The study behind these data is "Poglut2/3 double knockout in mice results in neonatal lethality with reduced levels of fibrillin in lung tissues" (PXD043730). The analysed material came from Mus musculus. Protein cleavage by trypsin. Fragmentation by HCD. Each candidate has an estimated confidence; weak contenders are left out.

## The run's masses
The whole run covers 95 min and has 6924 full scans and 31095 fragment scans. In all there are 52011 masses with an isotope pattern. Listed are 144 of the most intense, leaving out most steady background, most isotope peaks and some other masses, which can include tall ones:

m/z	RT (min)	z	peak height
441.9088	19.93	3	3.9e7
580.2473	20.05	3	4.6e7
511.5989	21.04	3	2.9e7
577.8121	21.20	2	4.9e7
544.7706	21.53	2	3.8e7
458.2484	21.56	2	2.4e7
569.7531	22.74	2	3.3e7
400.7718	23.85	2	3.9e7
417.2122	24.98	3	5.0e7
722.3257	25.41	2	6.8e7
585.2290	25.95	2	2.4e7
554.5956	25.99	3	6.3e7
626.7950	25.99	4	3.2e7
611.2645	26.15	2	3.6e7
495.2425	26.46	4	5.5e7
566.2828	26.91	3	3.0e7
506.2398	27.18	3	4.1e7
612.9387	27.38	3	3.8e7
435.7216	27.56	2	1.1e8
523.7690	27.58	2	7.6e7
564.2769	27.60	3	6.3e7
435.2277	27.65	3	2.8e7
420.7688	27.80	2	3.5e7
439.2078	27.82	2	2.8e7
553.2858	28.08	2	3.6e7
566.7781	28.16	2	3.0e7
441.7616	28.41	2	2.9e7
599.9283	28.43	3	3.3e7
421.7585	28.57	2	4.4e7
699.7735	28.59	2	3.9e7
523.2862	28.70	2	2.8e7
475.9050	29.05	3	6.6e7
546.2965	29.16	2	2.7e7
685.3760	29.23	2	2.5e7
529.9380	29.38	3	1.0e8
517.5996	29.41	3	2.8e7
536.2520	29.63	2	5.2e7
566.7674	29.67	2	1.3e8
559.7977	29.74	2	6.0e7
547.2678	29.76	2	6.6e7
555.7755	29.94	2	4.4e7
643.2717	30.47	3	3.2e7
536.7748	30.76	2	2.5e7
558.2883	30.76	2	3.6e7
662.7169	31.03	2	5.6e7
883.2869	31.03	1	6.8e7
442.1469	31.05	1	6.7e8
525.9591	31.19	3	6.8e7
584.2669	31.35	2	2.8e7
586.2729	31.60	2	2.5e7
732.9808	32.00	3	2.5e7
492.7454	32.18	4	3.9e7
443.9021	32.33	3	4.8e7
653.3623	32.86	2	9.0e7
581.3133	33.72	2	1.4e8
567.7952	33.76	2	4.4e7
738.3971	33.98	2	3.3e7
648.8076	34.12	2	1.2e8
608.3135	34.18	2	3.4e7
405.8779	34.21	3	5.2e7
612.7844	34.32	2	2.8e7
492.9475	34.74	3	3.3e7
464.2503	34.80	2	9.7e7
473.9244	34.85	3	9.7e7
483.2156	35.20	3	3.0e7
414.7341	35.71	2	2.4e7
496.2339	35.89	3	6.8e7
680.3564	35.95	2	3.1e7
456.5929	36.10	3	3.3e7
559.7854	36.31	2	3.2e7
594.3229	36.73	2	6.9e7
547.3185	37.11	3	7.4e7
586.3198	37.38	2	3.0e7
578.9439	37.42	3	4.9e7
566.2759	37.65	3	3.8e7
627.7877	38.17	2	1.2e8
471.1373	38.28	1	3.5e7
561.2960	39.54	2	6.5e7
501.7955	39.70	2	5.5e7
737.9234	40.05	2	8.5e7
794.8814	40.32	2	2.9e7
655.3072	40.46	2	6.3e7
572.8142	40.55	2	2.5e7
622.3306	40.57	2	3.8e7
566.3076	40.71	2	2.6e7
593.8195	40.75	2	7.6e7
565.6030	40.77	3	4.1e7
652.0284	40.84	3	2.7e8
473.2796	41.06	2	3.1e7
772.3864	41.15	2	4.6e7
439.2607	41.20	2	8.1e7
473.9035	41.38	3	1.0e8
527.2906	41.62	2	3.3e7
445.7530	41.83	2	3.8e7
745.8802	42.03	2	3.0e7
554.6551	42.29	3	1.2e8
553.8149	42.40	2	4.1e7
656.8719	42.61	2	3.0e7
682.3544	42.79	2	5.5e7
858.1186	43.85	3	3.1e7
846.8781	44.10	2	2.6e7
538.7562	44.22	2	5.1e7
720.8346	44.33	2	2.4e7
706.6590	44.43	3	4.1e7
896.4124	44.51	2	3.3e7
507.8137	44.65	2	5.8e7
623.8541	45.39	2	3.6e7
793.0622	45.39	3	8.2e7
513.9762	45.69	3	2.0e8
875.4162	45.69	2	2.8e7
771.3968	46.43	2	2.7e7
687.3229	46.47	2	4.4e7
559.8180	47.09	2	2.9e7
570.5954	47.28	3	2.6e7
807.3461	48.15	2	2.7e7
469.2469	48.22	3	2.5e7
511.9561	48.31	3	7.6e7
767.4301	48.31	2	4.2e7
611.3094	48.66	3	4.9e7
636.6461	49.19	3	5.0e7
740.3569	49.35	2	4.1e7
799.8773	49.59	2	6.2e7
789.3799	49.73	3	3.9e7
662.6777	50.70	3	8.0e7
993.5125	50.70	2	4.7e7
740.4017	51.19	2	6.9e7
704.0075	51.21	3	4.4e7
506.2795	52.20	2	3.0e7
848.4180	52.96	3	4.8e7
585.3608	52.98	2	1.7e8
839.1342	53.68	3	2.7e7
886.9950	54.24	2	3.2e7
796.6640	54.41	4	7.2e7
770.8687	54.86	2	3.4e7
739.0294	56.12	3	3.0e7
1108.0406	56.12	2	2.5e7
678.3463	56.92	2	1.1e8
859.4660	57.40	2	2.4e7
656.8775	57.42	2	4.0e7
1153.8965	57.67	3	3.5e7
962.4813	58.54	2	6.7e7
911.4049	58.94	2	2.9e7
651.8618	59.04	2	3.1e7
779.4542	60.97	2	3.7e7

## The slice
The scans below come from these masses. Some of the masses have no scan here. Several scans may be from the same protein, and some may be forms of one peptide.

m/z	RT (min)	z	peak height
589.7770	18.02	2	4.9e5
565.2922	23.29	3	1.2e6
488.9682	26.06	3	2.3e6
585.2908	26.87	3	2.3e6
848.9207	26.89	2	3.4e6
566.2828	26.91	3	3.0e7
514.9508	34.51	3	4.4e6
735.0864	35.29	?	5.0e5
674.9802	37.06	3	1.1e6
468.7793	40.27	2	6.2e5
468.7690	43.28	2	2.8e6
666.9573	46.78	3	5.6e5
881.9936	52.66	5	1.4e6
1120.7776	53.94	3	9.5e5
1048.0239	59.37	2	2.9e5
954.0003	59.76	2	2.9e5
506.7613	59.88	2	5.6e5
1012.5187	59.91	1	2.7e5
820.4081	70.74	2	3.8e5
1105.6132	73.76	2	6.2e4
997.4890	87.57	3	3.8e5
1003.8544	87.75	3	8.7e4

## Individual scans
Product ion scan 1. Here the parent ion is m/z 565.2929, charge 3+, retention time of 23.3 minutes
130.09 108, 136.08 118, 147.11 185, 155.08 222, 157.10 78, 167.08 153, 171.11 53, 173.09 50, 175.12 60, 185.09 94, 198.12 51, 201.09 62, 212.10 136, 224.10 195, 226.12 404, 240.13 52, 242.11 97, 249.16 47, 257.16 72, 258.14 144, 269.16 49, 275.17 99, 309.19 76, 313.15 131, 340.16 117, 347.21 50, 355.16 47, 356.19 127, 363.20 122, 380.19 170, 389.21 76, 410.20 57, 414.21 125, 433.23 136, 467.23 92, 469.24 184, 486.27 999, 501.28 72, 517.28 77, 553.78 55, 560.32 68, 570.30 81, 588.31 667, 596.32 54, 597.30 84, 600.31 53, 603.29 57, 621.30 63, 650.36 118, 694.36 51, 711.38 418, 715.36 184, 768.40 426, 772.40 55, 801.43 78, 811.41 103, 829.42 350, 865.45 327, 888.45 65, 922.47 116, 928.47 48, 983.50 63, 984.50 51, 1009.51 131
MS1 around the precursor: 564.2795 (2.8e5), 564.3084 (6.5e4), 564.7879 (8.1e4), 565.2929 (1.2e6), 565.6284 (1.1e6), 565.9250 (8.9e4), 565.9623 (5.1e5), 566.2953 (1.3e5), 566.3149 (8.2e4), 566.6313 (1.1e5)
Best candidate: KFSPGAPSGPGPQPNQK
P(correct): 0.99
Peak annotations: 147.11 y1; 275.17 y2; 389.21 y3; 486.27 y4; 711.38 y6; 356.19 y6++; 768.40 y7; 865.45 y8; 433.23 y8++; 922.47 y9; 1009.51 y10; 553.78 y11++; 363.20 b3; 517.28 b5; 588.31 b6; 772.40 b8; 829.42 b9; 130.09 y1-NH3; 257.16 y2-H2O; 258.14 y2-NH3; 469.24 y4-NH3; 597.30 y5-NH3; 694.36 y6-NH3; 570.30 b6-H2O; 811.41 b9-H2O; 560.32 a6; 801.43 a9; 155.08 int(PG); 157.10 int(SP-CO); 167.08 int(SP-H2O); 185.09 int(SP); 198.12 int(PQ-CO); 212.10 int(PN); 224.10 int(SPG-H2O); 226.12 int(PQ); 242.11 int(SPG); 313.15 int(SPGA); 340.16 int(QPN); 380.19 int(PGPQ); 410.20 int(PGAPS); 467.23 int(PGAPSG)

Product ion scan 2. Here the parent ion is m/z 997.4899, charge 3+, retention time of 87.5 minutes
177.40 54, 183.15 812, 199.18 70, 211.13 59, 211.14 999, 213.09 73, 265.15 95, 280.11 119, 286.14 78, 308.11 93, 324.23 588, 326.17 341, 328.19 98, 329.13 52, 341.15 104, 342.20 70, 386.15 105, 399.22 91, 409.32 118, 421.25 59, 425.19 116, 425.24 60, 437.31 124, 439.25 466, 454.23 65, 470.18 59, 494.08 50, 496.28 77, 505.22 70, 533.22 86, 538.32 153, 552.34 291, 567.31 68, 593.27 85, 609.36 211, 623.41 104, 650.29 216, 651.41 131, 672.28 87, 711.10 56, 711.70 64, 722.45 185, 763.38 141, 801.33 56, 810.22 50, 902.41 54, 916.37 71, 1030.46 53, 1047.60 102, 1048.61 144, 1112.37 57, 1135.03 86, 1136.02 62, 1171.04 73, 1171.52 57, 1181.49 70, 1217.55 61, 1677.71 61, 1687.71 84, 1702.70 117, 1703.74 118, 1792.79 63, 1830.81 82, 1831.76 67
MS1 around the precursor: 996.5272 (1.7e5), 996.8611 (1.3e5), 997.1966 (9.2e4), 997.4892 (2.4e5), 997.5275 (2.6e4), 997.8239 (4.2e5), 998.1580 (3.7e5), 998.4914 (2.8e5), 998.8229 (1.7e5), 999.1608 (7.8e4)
Best candidate: LPIIDVAPLDIGAPDQEFGLDIGPAC(cam)FV with a potassium ion in place of a proton (+37.956 Da) (unlocalised)
P(correct): 0.90
Peak annotations: 265.15 y2; 425.19 y3; 593.27 y5; 650.29 y6; 763.38 y7; 916.37 y8; 1702.70 y15; 211.14 b2; 324.23 b3; 437.31 b4; 552.34 b5; 651.41 b6; 722.45 b7; 1047.60 b10; 183.15 a2; 409.32 a4; 623.41 a6; 213.09 int(PD); 280.11 int(C(cam)F-CO); 286.14 int(DVA); 308.11 int(C(cam)F); 326.17 int(PLD); 328.19 int(IDV); 329.13 int(PAC(cam)); 341.15 int(PDQ); 342.20 int(IID); 386.15 int(GPAC(cam)); 399.22 int(IDVA); 439.25 int(PIID); 470.18 int(PDQE); 496.28 int(PLDIG); 538.32 int(PIIDV); 567.31 int(PLDIGA); 609.36 int(PIIDVA)

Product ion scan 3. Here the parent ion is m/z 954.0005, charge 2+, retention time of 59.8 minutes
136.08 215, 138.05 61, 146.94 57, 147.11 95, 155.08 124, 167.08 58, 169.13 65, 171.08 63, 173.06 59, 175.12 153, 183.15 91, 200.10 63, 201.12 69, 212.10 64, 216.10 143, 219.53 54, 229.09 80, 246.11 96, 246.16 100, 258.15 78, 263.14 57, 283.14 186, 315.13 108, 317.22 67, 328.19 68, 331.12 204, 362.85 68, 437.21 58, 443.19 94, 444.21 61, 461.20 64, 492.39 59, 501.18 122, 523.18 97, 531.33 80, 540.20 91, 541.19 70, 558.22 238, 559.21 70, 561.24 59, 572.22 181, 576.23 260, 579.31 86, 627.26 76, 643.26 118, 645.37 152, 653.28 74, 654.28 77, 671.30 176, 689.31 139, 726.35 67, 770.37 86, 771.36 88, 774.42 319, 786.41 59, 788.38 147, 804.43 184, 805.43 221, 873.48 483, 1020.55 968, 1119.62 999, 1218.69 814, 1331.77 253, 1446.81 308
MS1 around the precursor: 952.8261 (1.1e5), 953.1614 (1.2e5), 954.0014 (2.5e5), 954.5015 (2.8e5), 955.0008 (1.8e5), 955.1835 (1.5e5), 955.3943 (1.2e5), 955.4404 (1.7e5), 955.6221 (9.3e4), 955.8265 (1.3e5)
Best candidate: SGTSQDIVVFVENSVVAR
P(correct): 0.99
Peak annotations: 175.12 y1; 246.16 y2; 531.33 y5; 645.37 y6; 774.42 y7; 873.48 y8; 1020.55 y9; 1119.62 y10; 1218.69 y11; 1331.77 y12; 1446.81 y13; 246.11 b3; 461.20 b5; 576.23 b6; 689.31 b7; 788.38 b8; 315.13 b4-H2O; 443.19 b5-H2O; 558.22 b6-H2O; 671.30 b7-H2O; 770.37 b8-H2O; 771.36 b8-NH3; 216.10 int(SQ); 328.19 int(DIV); 331.12 int(SQD); 444.21 int(SQDI)

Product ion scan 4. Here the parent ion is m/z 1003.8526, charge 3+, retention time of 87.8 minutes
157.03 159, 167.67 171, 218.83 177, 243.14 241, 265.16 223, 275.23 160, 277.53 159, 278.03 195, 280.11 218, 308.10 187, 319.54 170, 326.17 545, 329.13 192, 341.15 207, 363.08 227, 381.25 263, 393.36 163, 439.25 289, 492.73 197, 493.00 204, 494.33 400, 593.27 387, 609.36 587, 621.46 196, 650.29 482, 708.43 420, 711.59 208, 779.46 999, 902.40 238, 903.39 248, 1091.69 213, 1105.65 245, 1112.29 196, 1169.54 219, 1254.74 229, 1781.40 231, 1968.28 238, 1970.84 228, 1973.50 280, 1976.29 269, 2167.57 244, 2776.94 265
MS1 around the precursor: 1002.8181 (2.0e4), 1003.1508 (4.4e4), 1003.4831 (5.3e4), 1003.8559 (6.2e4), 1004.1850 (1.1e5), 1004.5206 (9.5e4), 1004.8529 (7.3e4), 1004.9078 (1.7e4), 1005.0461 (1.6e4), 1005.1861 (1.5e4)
Best candidate: (cam)-LPIIDVAPLDIGAPDQEFGLDIGPAC(cam)FV
P(correct): 0.40
Other possibilities: something unlisted 0.60
Peak annotations: 265.16 y2; 593.27 y5; 650.29 y6; 381.25 b3; 494.33 b4; 609.36 b5; 708.43 b6; 779.46 b7; 326.17 int(PLD); 329.13 int(PAC(cam)); 341.15 int(PDQ); 439.25 int(PIID)

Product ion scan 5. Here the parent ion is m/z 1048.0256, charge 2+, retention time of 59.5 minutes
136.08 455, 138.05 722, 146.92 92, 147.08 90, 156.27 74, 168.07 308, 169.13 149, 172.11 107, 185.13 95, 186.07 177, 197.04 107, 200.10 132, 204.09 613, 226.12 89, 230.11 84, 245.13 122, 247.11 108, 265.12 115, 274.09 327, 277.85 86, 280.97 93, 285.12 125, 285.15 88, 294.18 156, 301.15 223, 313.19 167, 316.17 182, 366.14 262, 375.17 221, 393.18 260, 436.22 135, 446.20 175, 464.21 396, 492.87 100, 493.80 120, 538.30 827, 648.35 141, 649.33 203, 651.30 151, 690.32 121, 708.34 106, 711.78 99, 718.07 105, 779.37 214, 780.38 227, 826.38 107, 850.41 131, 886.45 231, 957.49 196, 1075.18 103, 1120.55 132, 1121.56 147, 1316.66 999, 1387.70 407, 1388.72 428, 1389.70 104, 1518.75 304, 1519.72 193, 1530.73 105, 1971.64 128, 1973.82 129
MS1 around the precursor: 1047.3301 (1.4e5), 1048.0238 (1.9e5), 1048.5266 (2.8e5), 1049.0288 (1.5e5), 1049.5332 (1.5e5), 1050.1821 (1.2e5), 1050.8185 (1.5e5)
Best candidate: YTQALMAPVYAGYQPFFK
P(correct): 0.99
Peak annotations: 294.18 y2; 538.30 y4; 886.45 y7; 957.49 y8; 1120.55 y9; 1316.66 y11; 1387.70 y12; 1518.75 y13; 265.12 b2; 393.18 b3; 464.21 b4; 708.34 b6; 779.37 b7; 649.33 y5-NH3; 247.11 b2-H2O; 375.17 b3-H2O; 446.20 b4-H2O; 690.32 b6-H2O; 436.22 a4; 172.11 int(QA-CO); 185.13 int(AL); 200.10 int(QA); 226.12 int(QP); 230.11 int(TQ); 245.13 int(LM); 301.15 int(TQA); 313.19 int(QAL); 316.17 int(ALM); 136.08 Imm-Y; 1121.56 y9 isotope

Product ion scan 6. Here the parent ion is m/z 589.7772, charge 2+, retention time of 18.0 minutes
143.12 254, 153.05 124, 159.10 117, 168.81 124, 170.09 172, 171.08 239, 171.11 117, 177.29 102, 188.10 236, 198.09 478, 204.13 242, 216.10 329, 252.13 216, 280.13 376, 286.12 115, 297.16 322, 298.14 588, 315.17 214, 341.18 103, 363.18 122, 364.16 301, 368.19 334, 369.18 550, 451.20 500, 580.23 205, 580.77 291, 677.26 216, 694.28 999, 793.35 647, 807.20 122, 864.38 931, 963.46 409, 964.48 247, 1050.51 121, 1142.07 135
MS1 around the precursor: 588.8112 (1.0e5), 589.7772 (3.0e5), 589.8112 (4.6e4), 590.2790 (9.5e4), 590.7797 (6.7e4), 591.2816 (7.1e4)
Best candidate: QSVAVNESC(cam)GK
P(correct): 0.99
Peak annotations: 204.13 y2; 364.16 y3; 451.20 y4; 580.23 y5; 694.28 y6; 793.35 y7; 864.38 y8; 963.46 y9; 216.10 b2; 315.17 b3; 677.26 y6-NH3; 198.09 b2-H2O; 297.16 b3-H2O; 298.14 b3-NH3; 368.19 b4-H2O; 369.18 b4-NH3; 188.10 a2; 580.77 precursor-H2O++; 143.12 int(VA-CO); 171.11 int(VA)

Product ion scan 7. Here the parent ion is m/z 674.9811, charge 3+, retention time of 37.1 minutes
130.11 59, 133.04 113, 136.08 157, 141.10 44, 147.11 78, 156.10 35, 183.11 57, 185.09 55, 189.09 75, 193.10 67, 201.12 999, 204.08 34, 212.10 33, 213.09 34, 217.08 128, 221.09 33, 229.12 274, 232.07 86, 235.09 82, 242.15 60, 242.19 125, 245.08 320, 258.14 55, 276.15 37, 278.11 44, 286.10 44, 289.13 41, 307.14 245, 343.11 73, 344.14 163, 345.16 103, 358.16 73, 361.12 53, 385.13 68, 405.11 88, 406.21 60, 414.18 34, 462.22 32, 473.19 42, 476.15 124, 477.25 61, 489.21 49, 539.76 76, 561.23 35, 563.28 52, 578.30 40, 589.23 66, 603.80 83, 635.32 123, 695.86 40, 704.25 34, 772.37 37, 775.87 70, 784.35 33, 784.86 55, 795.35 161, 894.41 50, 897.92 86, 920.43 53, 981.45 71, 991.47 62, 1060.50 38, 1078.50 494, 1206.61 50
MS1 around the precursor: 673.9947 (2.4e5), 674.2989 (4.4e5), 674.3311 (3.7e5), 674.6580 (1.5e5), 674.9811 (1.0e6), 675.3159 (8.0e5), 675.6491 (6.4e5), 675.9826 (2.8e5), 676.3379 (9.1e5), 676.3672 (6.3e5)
Best candidate: DLDEC(cam)ALKPSVC(cam)GTAVC(cam)K
P(correct): 0.99
Peak annotations: 147.11 y1; 307.14 y2; 406.21 y3; 477.25 y4; 578.30 y5; 635.32 y6; 795.35 y7; 894.41 y8; 981.45 y9; 1078.50 y10; 539.76 y10++; 1206.61 y11; 603.80 y11++; 695.86 y13++; 775.87 y14++; 897.92 y16++; 229.12 b2; 344.14 b3; 473.19 b4; 704.25 b6; 289.13 y2-H2O; 1060.50 y10-H2O; 201.12 a2; 185.09 int(PS); 204.08 int(C(cam)A-CO); 232.07 int(C(cam)A); 242.19 int(LK); 343.11 int(EC(cam)A-H2O); 345.16 int(C(cam)AL); 361.12 int(EC(cam)A); 405.11 int(DEC(cam)); 476.15 int(DEC(cam)A); 133.04 Imm-C(cam)
Probably mixed in: DELADEIANSSGK (2+, m/z 674.82): 245.08 b2; 358.16 b3; 563.28 y6; 920.43 y9; 991.47 y10

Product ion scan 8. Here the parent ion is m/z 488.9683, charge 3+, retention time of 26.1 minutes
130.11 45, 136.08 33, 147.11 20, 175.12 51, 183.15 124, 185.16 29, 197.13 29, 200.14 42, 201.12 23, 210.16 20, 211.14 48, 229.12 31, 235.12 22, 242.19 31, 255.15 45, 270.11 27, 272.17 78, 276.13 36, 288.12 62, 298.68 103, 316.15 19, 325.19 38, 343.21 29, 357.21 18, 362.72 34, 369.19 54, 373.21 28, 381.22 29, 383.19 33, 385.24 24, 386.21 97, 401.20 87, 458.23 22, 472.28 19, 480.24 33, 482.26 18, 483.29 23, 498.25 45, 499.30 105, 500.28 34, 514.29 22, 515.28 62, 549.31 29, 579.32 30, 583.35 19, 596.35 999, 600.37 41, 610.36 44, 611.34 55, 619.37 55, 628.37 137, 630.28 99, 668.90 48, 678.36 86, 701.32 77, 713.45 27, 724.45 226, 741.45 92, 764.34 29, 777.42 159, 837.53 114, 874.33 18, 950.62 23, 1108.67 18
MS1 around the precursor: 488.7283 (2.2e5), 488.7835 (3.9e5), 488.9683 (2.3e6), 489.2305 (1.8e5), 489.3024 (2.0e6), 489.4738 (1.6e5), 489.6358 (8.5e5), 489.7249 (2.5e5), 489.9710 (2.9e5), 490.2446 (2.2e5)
Best candidate: KVESALIKPINPR
P(correct): 0.99
Peak annotations: 175.12 y1; 272.17 y2; 386.21 y3; 499.30 y4; 596.35 y5; 298.68 y5++; 724.45 y6; 362.72 y6++; 837.53 y7; 950.62 y8; 619.37 y11++; 668.90 y12++; 357.21 b3; 515.28 b5; 628.37 b6; 741.45 b7; 255.15 y2-NH3; 369.19 y3-NH3; 579.32 y5-NH3; 210.16 b2-H2O; 211.14 b2-NH3; 498.25 b5-NH3; 610.36 b6-H2O; 611.34 b6-NH3; 600.37 a6; 713.45 a7; 483.29 precursor-NH3+++; 201.12 int(VE-CO); 229.12 int(VE); 242.19 int(IK); 270.11 int(ESA-H2O); 288.12 int(ESA); 316.15 int(VES); 325.19 int(PIN); 385.24 int(SALI); 401.20 int(ESAL)

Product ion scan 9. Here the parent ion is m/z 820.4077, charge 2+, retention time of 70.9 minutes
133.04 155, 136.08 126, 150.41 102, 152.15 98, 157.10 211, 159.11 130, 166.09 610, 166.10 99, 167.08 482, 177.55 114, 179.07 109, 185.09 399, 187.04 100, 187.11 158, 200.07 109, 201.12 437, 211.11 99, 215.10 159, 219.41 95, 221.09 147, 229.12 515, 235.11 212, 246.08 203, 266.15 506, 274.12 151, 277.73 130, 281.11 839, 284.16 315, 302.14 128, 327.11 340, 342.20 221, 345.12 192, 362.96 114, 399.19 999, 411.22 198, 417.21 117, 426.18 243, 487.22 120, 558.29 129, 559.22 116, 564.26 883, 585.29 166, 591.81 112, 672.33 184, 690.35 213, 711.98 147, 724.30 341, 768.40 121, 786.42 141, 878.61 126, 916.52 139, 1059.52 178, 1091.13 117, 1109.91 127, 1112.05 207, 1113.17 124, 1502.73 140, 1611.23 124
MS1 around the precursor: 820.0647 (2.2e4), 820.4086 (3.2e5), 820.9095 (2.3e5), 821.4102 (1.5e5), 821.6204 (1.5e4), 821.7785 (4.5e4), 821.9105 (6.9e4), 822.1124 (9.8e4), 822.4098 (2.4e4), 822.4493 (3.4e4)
Best candidate: EVIFNSLLC(cam)PSVDF
P(correct): 0.99
Peak annotations: 166.09 y1; 281.11 y2; 564.26 y5; 724.30 y6; 229.12 b2; 342.20 b3; 690.35 b6; 211.11 b2-H2O; 672.33 b6-H2O; 1059.52 b9-NH3; 201.12 a2; 266.15 int(PSV-H2O); 284.16 int(PSV); 327.11 int(C(cam)PS-H2O); 345.12 int(C(cam)PS); 399.19 int(PSVD); 133.04 Imm-C(cam)

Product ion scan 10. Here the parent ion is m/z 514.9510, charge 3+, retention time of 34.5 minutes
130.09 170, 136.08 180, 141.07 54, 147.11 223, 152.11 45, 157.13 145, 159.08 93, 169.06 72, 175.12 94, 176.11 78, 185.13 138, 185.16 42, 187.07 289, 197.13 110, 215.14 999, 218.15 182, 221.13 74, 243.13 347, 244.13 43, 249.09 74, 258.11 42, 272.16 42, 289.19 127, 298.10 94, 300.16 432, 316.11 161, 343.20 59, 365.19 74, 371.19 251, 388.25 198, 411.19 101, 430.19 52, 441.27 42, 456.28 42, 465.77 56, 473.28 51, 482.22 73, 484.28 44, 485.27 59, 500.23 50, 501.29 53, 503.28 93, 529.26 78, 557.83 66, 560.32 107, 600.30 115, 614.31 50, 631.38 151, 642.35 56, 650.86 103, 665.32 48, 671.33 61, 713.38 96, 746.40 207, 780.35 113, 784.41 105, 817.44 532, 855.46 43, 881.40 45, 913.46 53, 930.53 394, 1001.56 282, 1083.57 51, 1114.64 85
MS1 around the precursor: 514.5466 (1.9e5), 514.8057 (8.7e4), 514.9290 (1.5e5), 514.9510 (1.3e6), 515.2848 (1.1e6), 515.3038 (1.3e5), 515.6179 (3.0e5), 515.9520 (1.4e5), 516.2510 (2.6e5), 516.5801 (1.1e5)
Best candidate: LEGELALADKDVAAK
P(correct): 0.99
Peak annotations: 147.11 y1; 218.15 y2; 289.19 y3; 388.25 y4; 503.28 y5; 631.38 y6; 746.40 y7; 817.44 y8; 930.53 y9; 465.77 y9++; 1001.56 y10; 1114.64 y11; 557.83 y11++; 650.86 y13++; 243.13 b2; 300.16 b3; 130.09 y1-NH3; 485.27 y5-H2O; 642.35 y13-NH3++; 411.19 b4-H2O; 215.14 a2; 272.16 a3; 157.13 int(LA-CO); 159.08 int(EG-CO); 169.06 int(EG-H2O); 185.13 int(LA); 187.07 int(EG); 298.10 int(EGE-H2O); 316.11 int(EGE); 343.20 int(KDV); 371.19 int(GELA); 430.19 int(ADKD)

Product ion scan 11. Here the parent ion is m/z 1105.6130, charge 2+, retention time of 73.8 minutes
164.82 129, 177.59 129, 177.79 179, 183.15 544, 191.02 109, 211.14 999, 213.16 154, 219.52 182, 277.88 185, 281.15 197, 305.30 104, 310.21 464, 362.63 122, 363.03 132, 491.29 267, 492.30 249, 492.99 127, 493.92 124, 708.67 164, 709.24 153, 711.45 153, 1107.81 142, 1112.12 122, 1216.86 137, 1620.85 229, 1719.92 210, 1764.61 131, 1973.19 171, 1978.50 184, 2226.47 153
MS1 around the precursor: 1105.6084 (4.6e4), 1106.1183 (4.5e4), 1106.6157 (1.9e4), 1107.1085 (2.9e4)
Best candidate: IVLLDESFHPLNELVPLVY
P(correct): 0.60
Other possibilities: something unlisted 0.40
Peak annotations: 281.15 y2; 491.29 y4; 213.16 b2; 1620.85 b14; 1719.92 b15

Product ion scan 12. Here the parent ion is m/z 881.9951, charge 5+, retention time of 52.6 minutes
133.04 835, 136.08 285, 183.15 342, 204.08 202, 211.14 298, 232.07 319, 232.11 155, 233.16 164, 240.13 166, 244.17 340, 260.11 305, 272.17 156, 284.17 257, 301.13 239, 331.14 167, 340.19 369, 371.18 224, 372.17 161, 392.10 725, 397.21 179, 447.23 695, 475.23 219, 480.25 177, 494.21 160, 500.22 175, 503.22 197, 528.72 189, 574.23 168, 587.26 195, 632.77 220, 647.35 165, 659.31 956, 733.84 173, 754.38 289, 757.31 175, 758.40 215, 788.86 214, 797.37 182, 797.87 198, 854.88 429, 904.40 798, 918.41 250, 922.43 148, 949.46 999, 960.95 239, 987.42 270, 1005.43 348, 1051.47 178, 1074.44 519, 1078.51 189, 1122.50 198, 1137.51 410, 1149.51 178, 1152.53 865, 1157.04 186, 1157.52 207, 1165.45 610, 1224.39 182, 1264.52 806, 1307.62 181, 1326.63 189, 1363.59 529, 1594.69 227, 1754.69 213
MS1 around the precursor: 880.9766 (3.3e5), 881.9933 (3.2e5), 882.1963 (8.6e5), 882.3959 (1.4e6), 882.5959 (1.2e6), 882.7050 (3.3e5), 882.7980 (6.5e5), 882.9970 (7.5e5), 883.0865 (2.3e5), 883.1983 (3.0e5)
Best candidate: AYHPQC(cam)FTC(cam)VVC(cam)AC(cam)PLEGTSFIVDQANQPHC(cam)VPDYHK
P(correct): 0.99
Peak annotations: 284.17 y2; 447.23 y3; 659.31 y5; 758.40 y6; 918.41 y7; 1152.53 y9; 797.37 y13++; 854.88 y14++; 904.40 y15++; 960.95 y16++; 1157.04 y20++; 1326.63 y23++; 372.17 b3; 757.31 b6; 1005.43 b8; 503.22 b8++; 1165.45 b9; 1264.52 b10; 632.77 b10++; 1363.59 b11; 1594.69 b13; 1754.69 b14; 371.18 y6-NH3++; 788.86 y13-NH3++; 987.42 b8-H2O; 494.21 b8-H2O++; 574.23 b9-H2O++; 183.15 int(PL-CO); 204.08 int(C(cam)A-CO); 211.14 int(PL); 232.07 int(C(cam)A); 232.11 int(C(cam)V-CO); 260.11 int(C(cam)V); 301.13 int(YH); 331.14 int(VC(cam)A); 340.19 int(PLE); 392.10 int(C(cam)AC(cam)); 397.21 int(PLEG); 500.22 int(C(cam)PLE); 133.04 Imm-C(cam); 136.08 Imm-Y; 797.87 y13++ isotope

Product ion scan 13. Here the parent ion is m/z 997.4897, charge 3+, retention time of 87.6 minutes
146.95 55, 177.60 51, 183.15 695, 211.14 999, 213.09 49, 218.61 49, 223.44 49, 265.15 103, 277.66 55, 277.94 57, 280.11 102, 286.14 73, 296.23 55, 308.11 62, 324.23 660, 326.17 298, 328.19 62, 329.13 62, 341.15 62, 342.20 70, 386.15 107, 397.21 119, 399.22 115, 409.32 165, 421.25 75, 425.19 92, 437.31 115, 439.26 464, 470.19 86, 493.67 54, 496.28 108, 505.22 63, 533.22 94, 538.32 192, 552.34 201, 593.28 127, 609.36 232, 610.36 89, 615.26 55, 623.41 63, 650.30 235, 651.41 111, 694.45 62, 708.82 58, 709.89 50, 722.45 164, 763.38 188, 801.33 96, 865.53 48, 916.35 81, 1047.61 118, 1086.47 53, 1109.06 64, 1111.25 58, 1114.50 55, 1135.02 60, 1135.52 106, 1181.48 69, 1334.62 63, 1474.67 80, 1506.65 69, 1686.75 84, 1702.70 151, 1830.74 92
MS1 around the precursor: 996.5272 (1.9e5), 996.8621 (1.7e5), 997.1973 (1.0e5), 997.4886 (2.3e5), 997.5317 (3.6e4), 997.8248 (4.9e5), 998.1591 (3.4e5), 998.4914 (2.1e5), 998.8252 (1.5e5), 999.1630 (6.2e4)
Same precursor as scan 2 and at about the same time. A modification may sit on another residue here, which would move the fragments between the two sites. Recurring here: that scan's b10, y2, y3, y5, y6, y7, y8 and y15.
Best candidate: LPIIDVAPLDIGAPDQEFGLDIGPAC(cam)FV and a calcium ion in place of two protons (+37.947 Da), position not fixed by the fragments
P(correct): 0.90
Peak annotations: 265.15 y2; 425.19 y3; 593.28 y5; 650.30 y6; 763.38 y7; 916.35 y8; 1086.47 y10; 1702.70 y15; 211.14 b2; 324.23 b3; 437.31 b4; 552.34 b5; 651.41 b6; 722.45 b7; 1047.61 b10; 183.15 a2; 296.23 a3; 409.32 a4; 623.41 a6; 694.45 a7; 213.09 int(PD); 280.11 int(C(cam)F-CO); 286.14 int(DVA); 308.11 int(C(cam)F); 326.17 int(PLD); 328.19 int(IDV); 329.13 int(PAC(cam)); 341.15 int(PDQ); 342.20 int(IID); 386.15 int(GPAC(cam)); 397.21 int(APLD); 399.22 int(IDVA); 439.26 int(PIID); 470.19 int(PDQE); 496.28 int(PLDIG); 538.32 int(PIIDV); 609.36 int(PIIDVA)

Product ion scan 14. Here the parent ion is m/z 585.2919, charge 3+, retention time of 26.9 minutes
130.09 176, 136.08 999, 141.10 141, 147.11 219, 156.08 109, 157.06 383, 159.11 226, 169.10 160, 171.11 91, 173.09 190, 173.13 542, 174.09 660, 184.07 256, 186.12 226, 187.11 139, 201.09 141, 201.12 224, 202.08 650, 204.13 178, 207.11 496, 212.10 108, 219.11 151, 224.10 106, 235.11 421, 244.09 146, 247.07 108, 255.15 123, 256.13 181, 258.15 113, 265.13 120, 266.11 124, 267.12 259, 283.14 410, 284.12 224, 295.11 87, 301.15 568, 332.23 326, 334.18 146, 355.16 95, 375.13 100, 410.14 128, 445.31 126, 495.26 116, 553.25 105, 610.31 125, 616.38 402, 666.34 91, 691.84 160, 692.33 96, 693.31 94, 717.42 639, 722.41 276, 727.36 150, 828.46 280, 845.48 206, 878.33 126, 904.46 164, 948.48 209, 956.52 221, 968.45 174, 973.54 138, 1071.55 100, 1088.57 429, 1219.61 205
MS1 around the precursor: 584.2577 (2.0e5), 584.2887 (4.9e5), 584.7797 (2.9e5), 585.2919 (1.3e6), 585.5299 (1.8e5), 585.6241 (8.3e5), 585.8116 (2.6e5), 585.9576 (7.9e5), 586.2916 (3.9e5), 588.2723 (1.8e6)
Best candidate: NSVAYMDQQTGNLKK(cam)
P(correct): 0.60
Other possibilities: NSVAYMDQQTGNLK(cam)K 0.10; something unlisted 0.30
Peak annotations, taking the likeliest candidate: 204.13 y1; 332.23 y2; 445.31 y3; 616.38 y5; 717.42 y6; 845.48 y7; 973.54 y8; 1088.57 y9; 1219.61 y10; 610.31 y10++; 691.84 y11++; 727.36 y12++; 202.08 b2; 301.15 b3; 186.12 y1-H2O; 187.11 y1-NH3; 828.46 y7-NH3; 956.52 y8-NH3; 1071.55 y9-NH3; 184.07 b2-H2O; 283.14 b3-H2O; 284.12 b3-NH3; 355.16 b4-NH3; 174.09 a2; 171.11 int(VA); 207.11 int(AY-CO); 235.11 int(AY); 244.09 int(DQ); 247.07 int(MD); 258.15 int(SVA); 267.12 int(YM-CO); 295.11 int(YM); 334.18 int(VAY); 375.13 int(MDQ); 410.14 int(YMD); 136.08 Imm-Y

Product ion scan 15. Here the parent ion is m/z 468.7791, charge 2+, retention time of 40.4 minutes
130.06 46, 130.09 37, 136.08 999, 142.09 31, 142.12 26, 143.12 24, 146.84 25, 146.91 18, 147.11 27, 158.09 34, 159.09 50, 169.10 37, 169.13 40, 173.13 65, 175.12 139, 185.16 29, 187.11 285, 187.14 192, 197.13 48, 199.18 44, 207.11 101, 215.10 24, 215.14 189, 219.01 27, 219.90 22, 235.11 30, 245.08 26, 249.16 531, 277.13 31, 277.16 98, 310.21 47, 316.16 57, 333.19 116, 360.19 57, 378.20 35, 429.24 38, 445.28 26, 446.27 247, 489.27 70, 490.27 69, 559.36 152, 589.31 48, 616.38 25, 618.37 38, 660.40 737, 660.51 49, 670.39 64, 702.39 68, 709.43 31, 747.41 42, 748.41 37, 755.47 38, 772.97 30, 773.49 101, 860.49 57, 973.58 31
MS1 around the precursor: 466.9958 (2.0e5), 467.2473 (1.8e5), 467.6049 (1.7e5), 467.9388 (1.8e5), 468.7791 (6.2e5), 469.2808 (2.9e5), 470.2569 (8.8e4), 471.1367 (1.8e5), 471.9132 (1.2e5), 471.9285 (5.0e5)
Best candidate: YLTLLSAR
P(correct): 0.99
Peak annotations: 175.12 y1; 333.19 y3; 446.27 y4; 559.36 y5; 660.40 y6; 773.49 y7; 277.16 b2; 378.20 b3; 158.09 y1-NH3; 316.16 y3-NH3; 429.24 y4-NH3; 755.47 y7-H2O; 360.19 b3-H2O; 249.16 a2; 187.14 int(LT-CO); 197.13 int(LT-H2O); 215.14 int(LT); 136.08 Imm-Y

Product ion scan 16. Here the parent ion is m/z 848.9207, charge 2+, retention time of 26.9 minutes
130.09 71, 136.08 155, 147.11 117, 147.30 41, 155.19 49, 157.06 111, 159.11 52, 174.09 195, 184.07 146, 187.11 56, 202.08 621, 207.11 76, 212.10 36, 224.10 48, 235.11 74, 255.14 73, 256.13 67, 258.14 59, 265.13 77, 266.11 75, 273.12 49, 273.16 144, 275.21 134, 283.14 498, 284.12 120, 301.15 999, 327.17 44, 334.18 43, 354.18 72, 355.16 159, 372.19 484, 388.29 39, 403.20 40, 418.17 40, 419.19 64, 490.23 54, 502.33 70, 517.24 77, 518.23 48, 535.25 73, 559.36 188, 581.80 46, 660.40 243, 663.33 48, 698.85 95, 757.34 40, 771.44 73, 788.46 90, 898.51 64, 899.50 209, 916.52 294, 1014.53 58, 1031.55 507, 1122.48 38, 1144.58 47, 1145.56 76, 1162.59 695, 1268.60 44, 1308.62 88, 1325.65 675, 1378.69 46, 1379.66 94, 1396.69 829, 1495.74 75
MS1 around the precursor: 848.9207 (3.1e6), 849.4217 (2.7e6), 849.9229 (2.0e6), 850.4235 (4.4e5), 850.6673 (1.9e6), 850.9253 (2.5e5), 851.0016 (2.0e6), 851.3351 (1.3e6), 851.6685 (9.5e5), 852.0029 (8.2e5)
Best candidate: NSVAYMDQQTGNLKK
P(correct): 0.99
Peak annotations: 147.11 y1; 275.21 y2; 388.29 y3; 502.33 y4; 559.36 y5; 660.40 y6; 788.46 y7; 916.52 y8; 1031.55 y9; 1162.59 y10; 581.80 y10++; 1325.65 y11; 663.33 y11++; 1396.69 y12; 698.85 y12++; 202.08 b2; 301.15 b3; 372.19 b4; 535.25 b5; 130.09 y1-NH3; 771.44 y7-NH3; 898.51 y8-H2O; 899.50 y8-NH3; 1014.53 y9-NH3; 1144.58 y10-H2O; 1145.56 y10-NH3; 1308.62 y11-NH3; 1378.69 y12-H2O; 1379.66 y12-NH3; 184.07 b2-H2O; 283.14 b3-H2O; 284.12 b3-NH3; 354.18 b4-H2O; 355.16 b4-NH3; 517.24 b5-H2O; 518.23 b5-NH3; 174.09 a2; 273.16 a3; 159.11 int(SV-CO); 187.11 int(SV); 207.11 int(AY-CO); 235.11 int(AY); 258.14 int(SVA); 273.12 int(TGN); 334.18 int(VAY); 136.08 Imm-Y

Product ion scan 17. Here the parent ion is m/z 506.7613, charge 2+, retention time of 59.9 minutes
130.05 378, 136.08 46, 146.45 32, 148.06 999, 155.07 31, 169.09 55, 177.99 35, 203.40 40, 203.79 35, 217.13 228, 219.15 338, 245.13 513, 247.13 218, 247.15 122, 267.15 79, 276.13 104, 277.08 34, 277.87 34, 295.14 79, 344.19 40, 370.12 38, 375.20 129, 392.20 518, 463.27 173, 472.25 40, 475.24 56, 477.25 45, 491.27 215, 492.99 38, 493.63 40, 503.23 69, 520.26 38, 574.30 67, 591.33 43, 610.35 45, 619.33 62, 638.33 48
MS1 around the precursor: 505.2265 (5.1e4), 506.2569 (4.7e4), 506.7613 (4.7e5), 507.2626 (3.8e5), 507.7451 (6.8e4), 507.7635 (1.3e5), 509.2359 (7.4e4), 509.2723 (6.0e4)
Best candidate: VFQPFFVE
P(correct): 0.99
Peak annotations: 148.06 y1; 247.13 y2; 638.33 y5; 247.15 b2; 375.20 b3; 472.25 b4; 619.33 b5; 130.05 y1-H2O; 219.15 a2; 591.33 a5; 217.13 int(PF-CO); 245.13 int(PF); 267.15 int(FF-CO); 295.14 int(FF); 392.20 int(PFF); 491.27 int(PFFV); 520.26 int(FQPF)

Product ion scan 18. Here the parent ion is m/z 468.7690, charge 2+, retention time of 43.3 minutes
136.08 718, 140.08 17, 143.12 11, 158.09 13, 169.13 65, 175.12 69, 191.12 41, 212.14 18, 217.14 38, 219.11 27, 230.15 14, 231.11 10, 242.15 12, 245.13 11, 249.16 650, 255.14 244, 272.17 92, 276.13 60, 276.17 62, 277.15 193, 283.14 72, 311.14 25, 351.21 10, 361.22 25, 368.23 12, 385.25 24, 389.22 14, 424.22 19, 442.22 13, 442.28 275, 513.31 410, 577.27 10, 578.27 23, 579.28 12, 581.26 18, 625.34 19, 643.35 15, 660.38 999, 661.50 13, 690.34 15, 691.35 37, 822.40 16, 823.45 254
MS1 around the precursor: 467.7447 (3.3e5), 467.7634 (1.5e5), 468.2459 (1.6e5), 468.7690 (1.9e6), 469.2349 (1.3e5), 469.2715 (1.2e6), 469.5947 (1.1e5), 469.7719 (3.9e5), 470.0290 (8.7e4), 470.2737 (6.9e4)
Best candidate: IYFAGLPR
P(correct): 0.99
Peak annotations: 175.12 y1; 272.17 y2; 385.25 y3; 442.28 y4; 513.31 y5; 660.38 y6; 823.45 y7; 277.15 b2; 424.22 b3; 158.09 y1-NH3; 255.14 y2-NH3; 368.23 y3-NH3; 643.35 y6-NH3; 249.16 a2; 191.12 int(FA-CO); 219.11 int(FA); 242.15 int(AGL); 276.13 int(FAG); 283.14 int(YF-CO); 311.14 int(YF); 389.22 int(FAGL); 136.08 Imm-Y

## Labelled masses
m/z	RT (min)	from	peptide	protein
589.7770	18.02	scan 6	QSVAVNESC(cam)GK	Zyx
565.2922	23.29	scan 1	KFSPGAPSGPGPQPNQK	Zyx
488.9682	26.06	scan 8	KVESALIKPINPR	Pros1
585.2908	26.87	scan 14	NSVAYMDQQTGNLKK(cam) (uncertain)	Col1a1, if the peptide is right
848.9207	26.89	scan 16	NSVAYMDQQTGNLKK	Col1a1
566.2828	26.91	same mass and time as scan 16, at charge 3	NSVAYMDQQTGNLKK	Col1a1
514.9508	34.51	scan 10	LEGELALADKDVAAK	Ahnak2
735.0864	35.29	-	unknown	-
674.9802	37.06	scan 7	DLDEC(cam)ALKPSVC(cam)GTAVC(cam)K	Pros1
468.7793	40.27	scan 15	YLTLLSAR	Slc44a2
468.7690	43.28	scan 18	IYFAGLPR	Pros1
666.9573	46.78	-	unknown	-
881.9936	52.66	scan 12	AYHPQC(cam)FTC(cam)VVC(cam)AC(cam)PLEGTSFIVDQANQPHC(cam)VPDYHK	Zyx
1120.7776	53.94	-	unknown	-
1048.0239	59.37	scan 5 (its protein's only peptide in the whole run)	YTQALMAPVYAGYQPFFK	Mmp19 (rests on one peptide)
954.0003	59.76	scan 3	SGTSQDIVVFVENSVVAR	Pros1
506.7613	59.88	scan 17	VFQPFFVE	A2M of Bos taurus, a contaminant
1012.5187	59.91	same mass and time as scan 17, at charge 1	VFQPFFVE	A2M of Bos taurus, a contaminant
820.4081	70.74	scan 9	EVIFNSLLC(cam)PSVDF	A2M of Bos taurus, a contaminant
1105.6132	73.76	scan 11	IVLLDESFHPLNELVPLVY (uncertain)	A2M of Bos taurus, a contaminant, if the peptide is right
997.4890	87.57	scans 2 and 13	LPIIDVAPLDIGAPDQEFGLDIGPAC(cam)FV plus a calcium ion in place of two protons (+37.947 Da), site not determined	Col1a1
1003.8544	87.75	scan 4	(cam)-LPIIDVAPLDIGAPDQEFGLDIGPAC(cam)FV (only a guess)	Col1a1, if the peptide is right

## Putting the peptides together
- Scans 1, 6 and 12: 3 peptides of Zyxin (Zyx, Q62523). These scans cover residues 270-286, 368-378 and 454-490 of its 564 residues.
- Scans 2, 13 and 16: 2 peptides of Collagen alpha-1(I) chain (Col1a1, P11087). These scans cover residues 1361-1375 and 1426-1453 of its 1453 residues. Scans 4 and 14 may belong here too.
- Scans 3, 7, 8 and 18: 4 peptides of Vitamin K-dependent protein S (Pros1, Q08761). These scans cover residues 201-218, 425-445 and 543-560 of its 675 residues.
- Scans 9 and 17: 2 peptides of Alpha-2-macroglobulin (A2M, Q7SIH1, Bos taurus), a common contaminant. These scans cover residues 790-797 and 914-927 of its 1510 residues. Scan 11 may belong here too.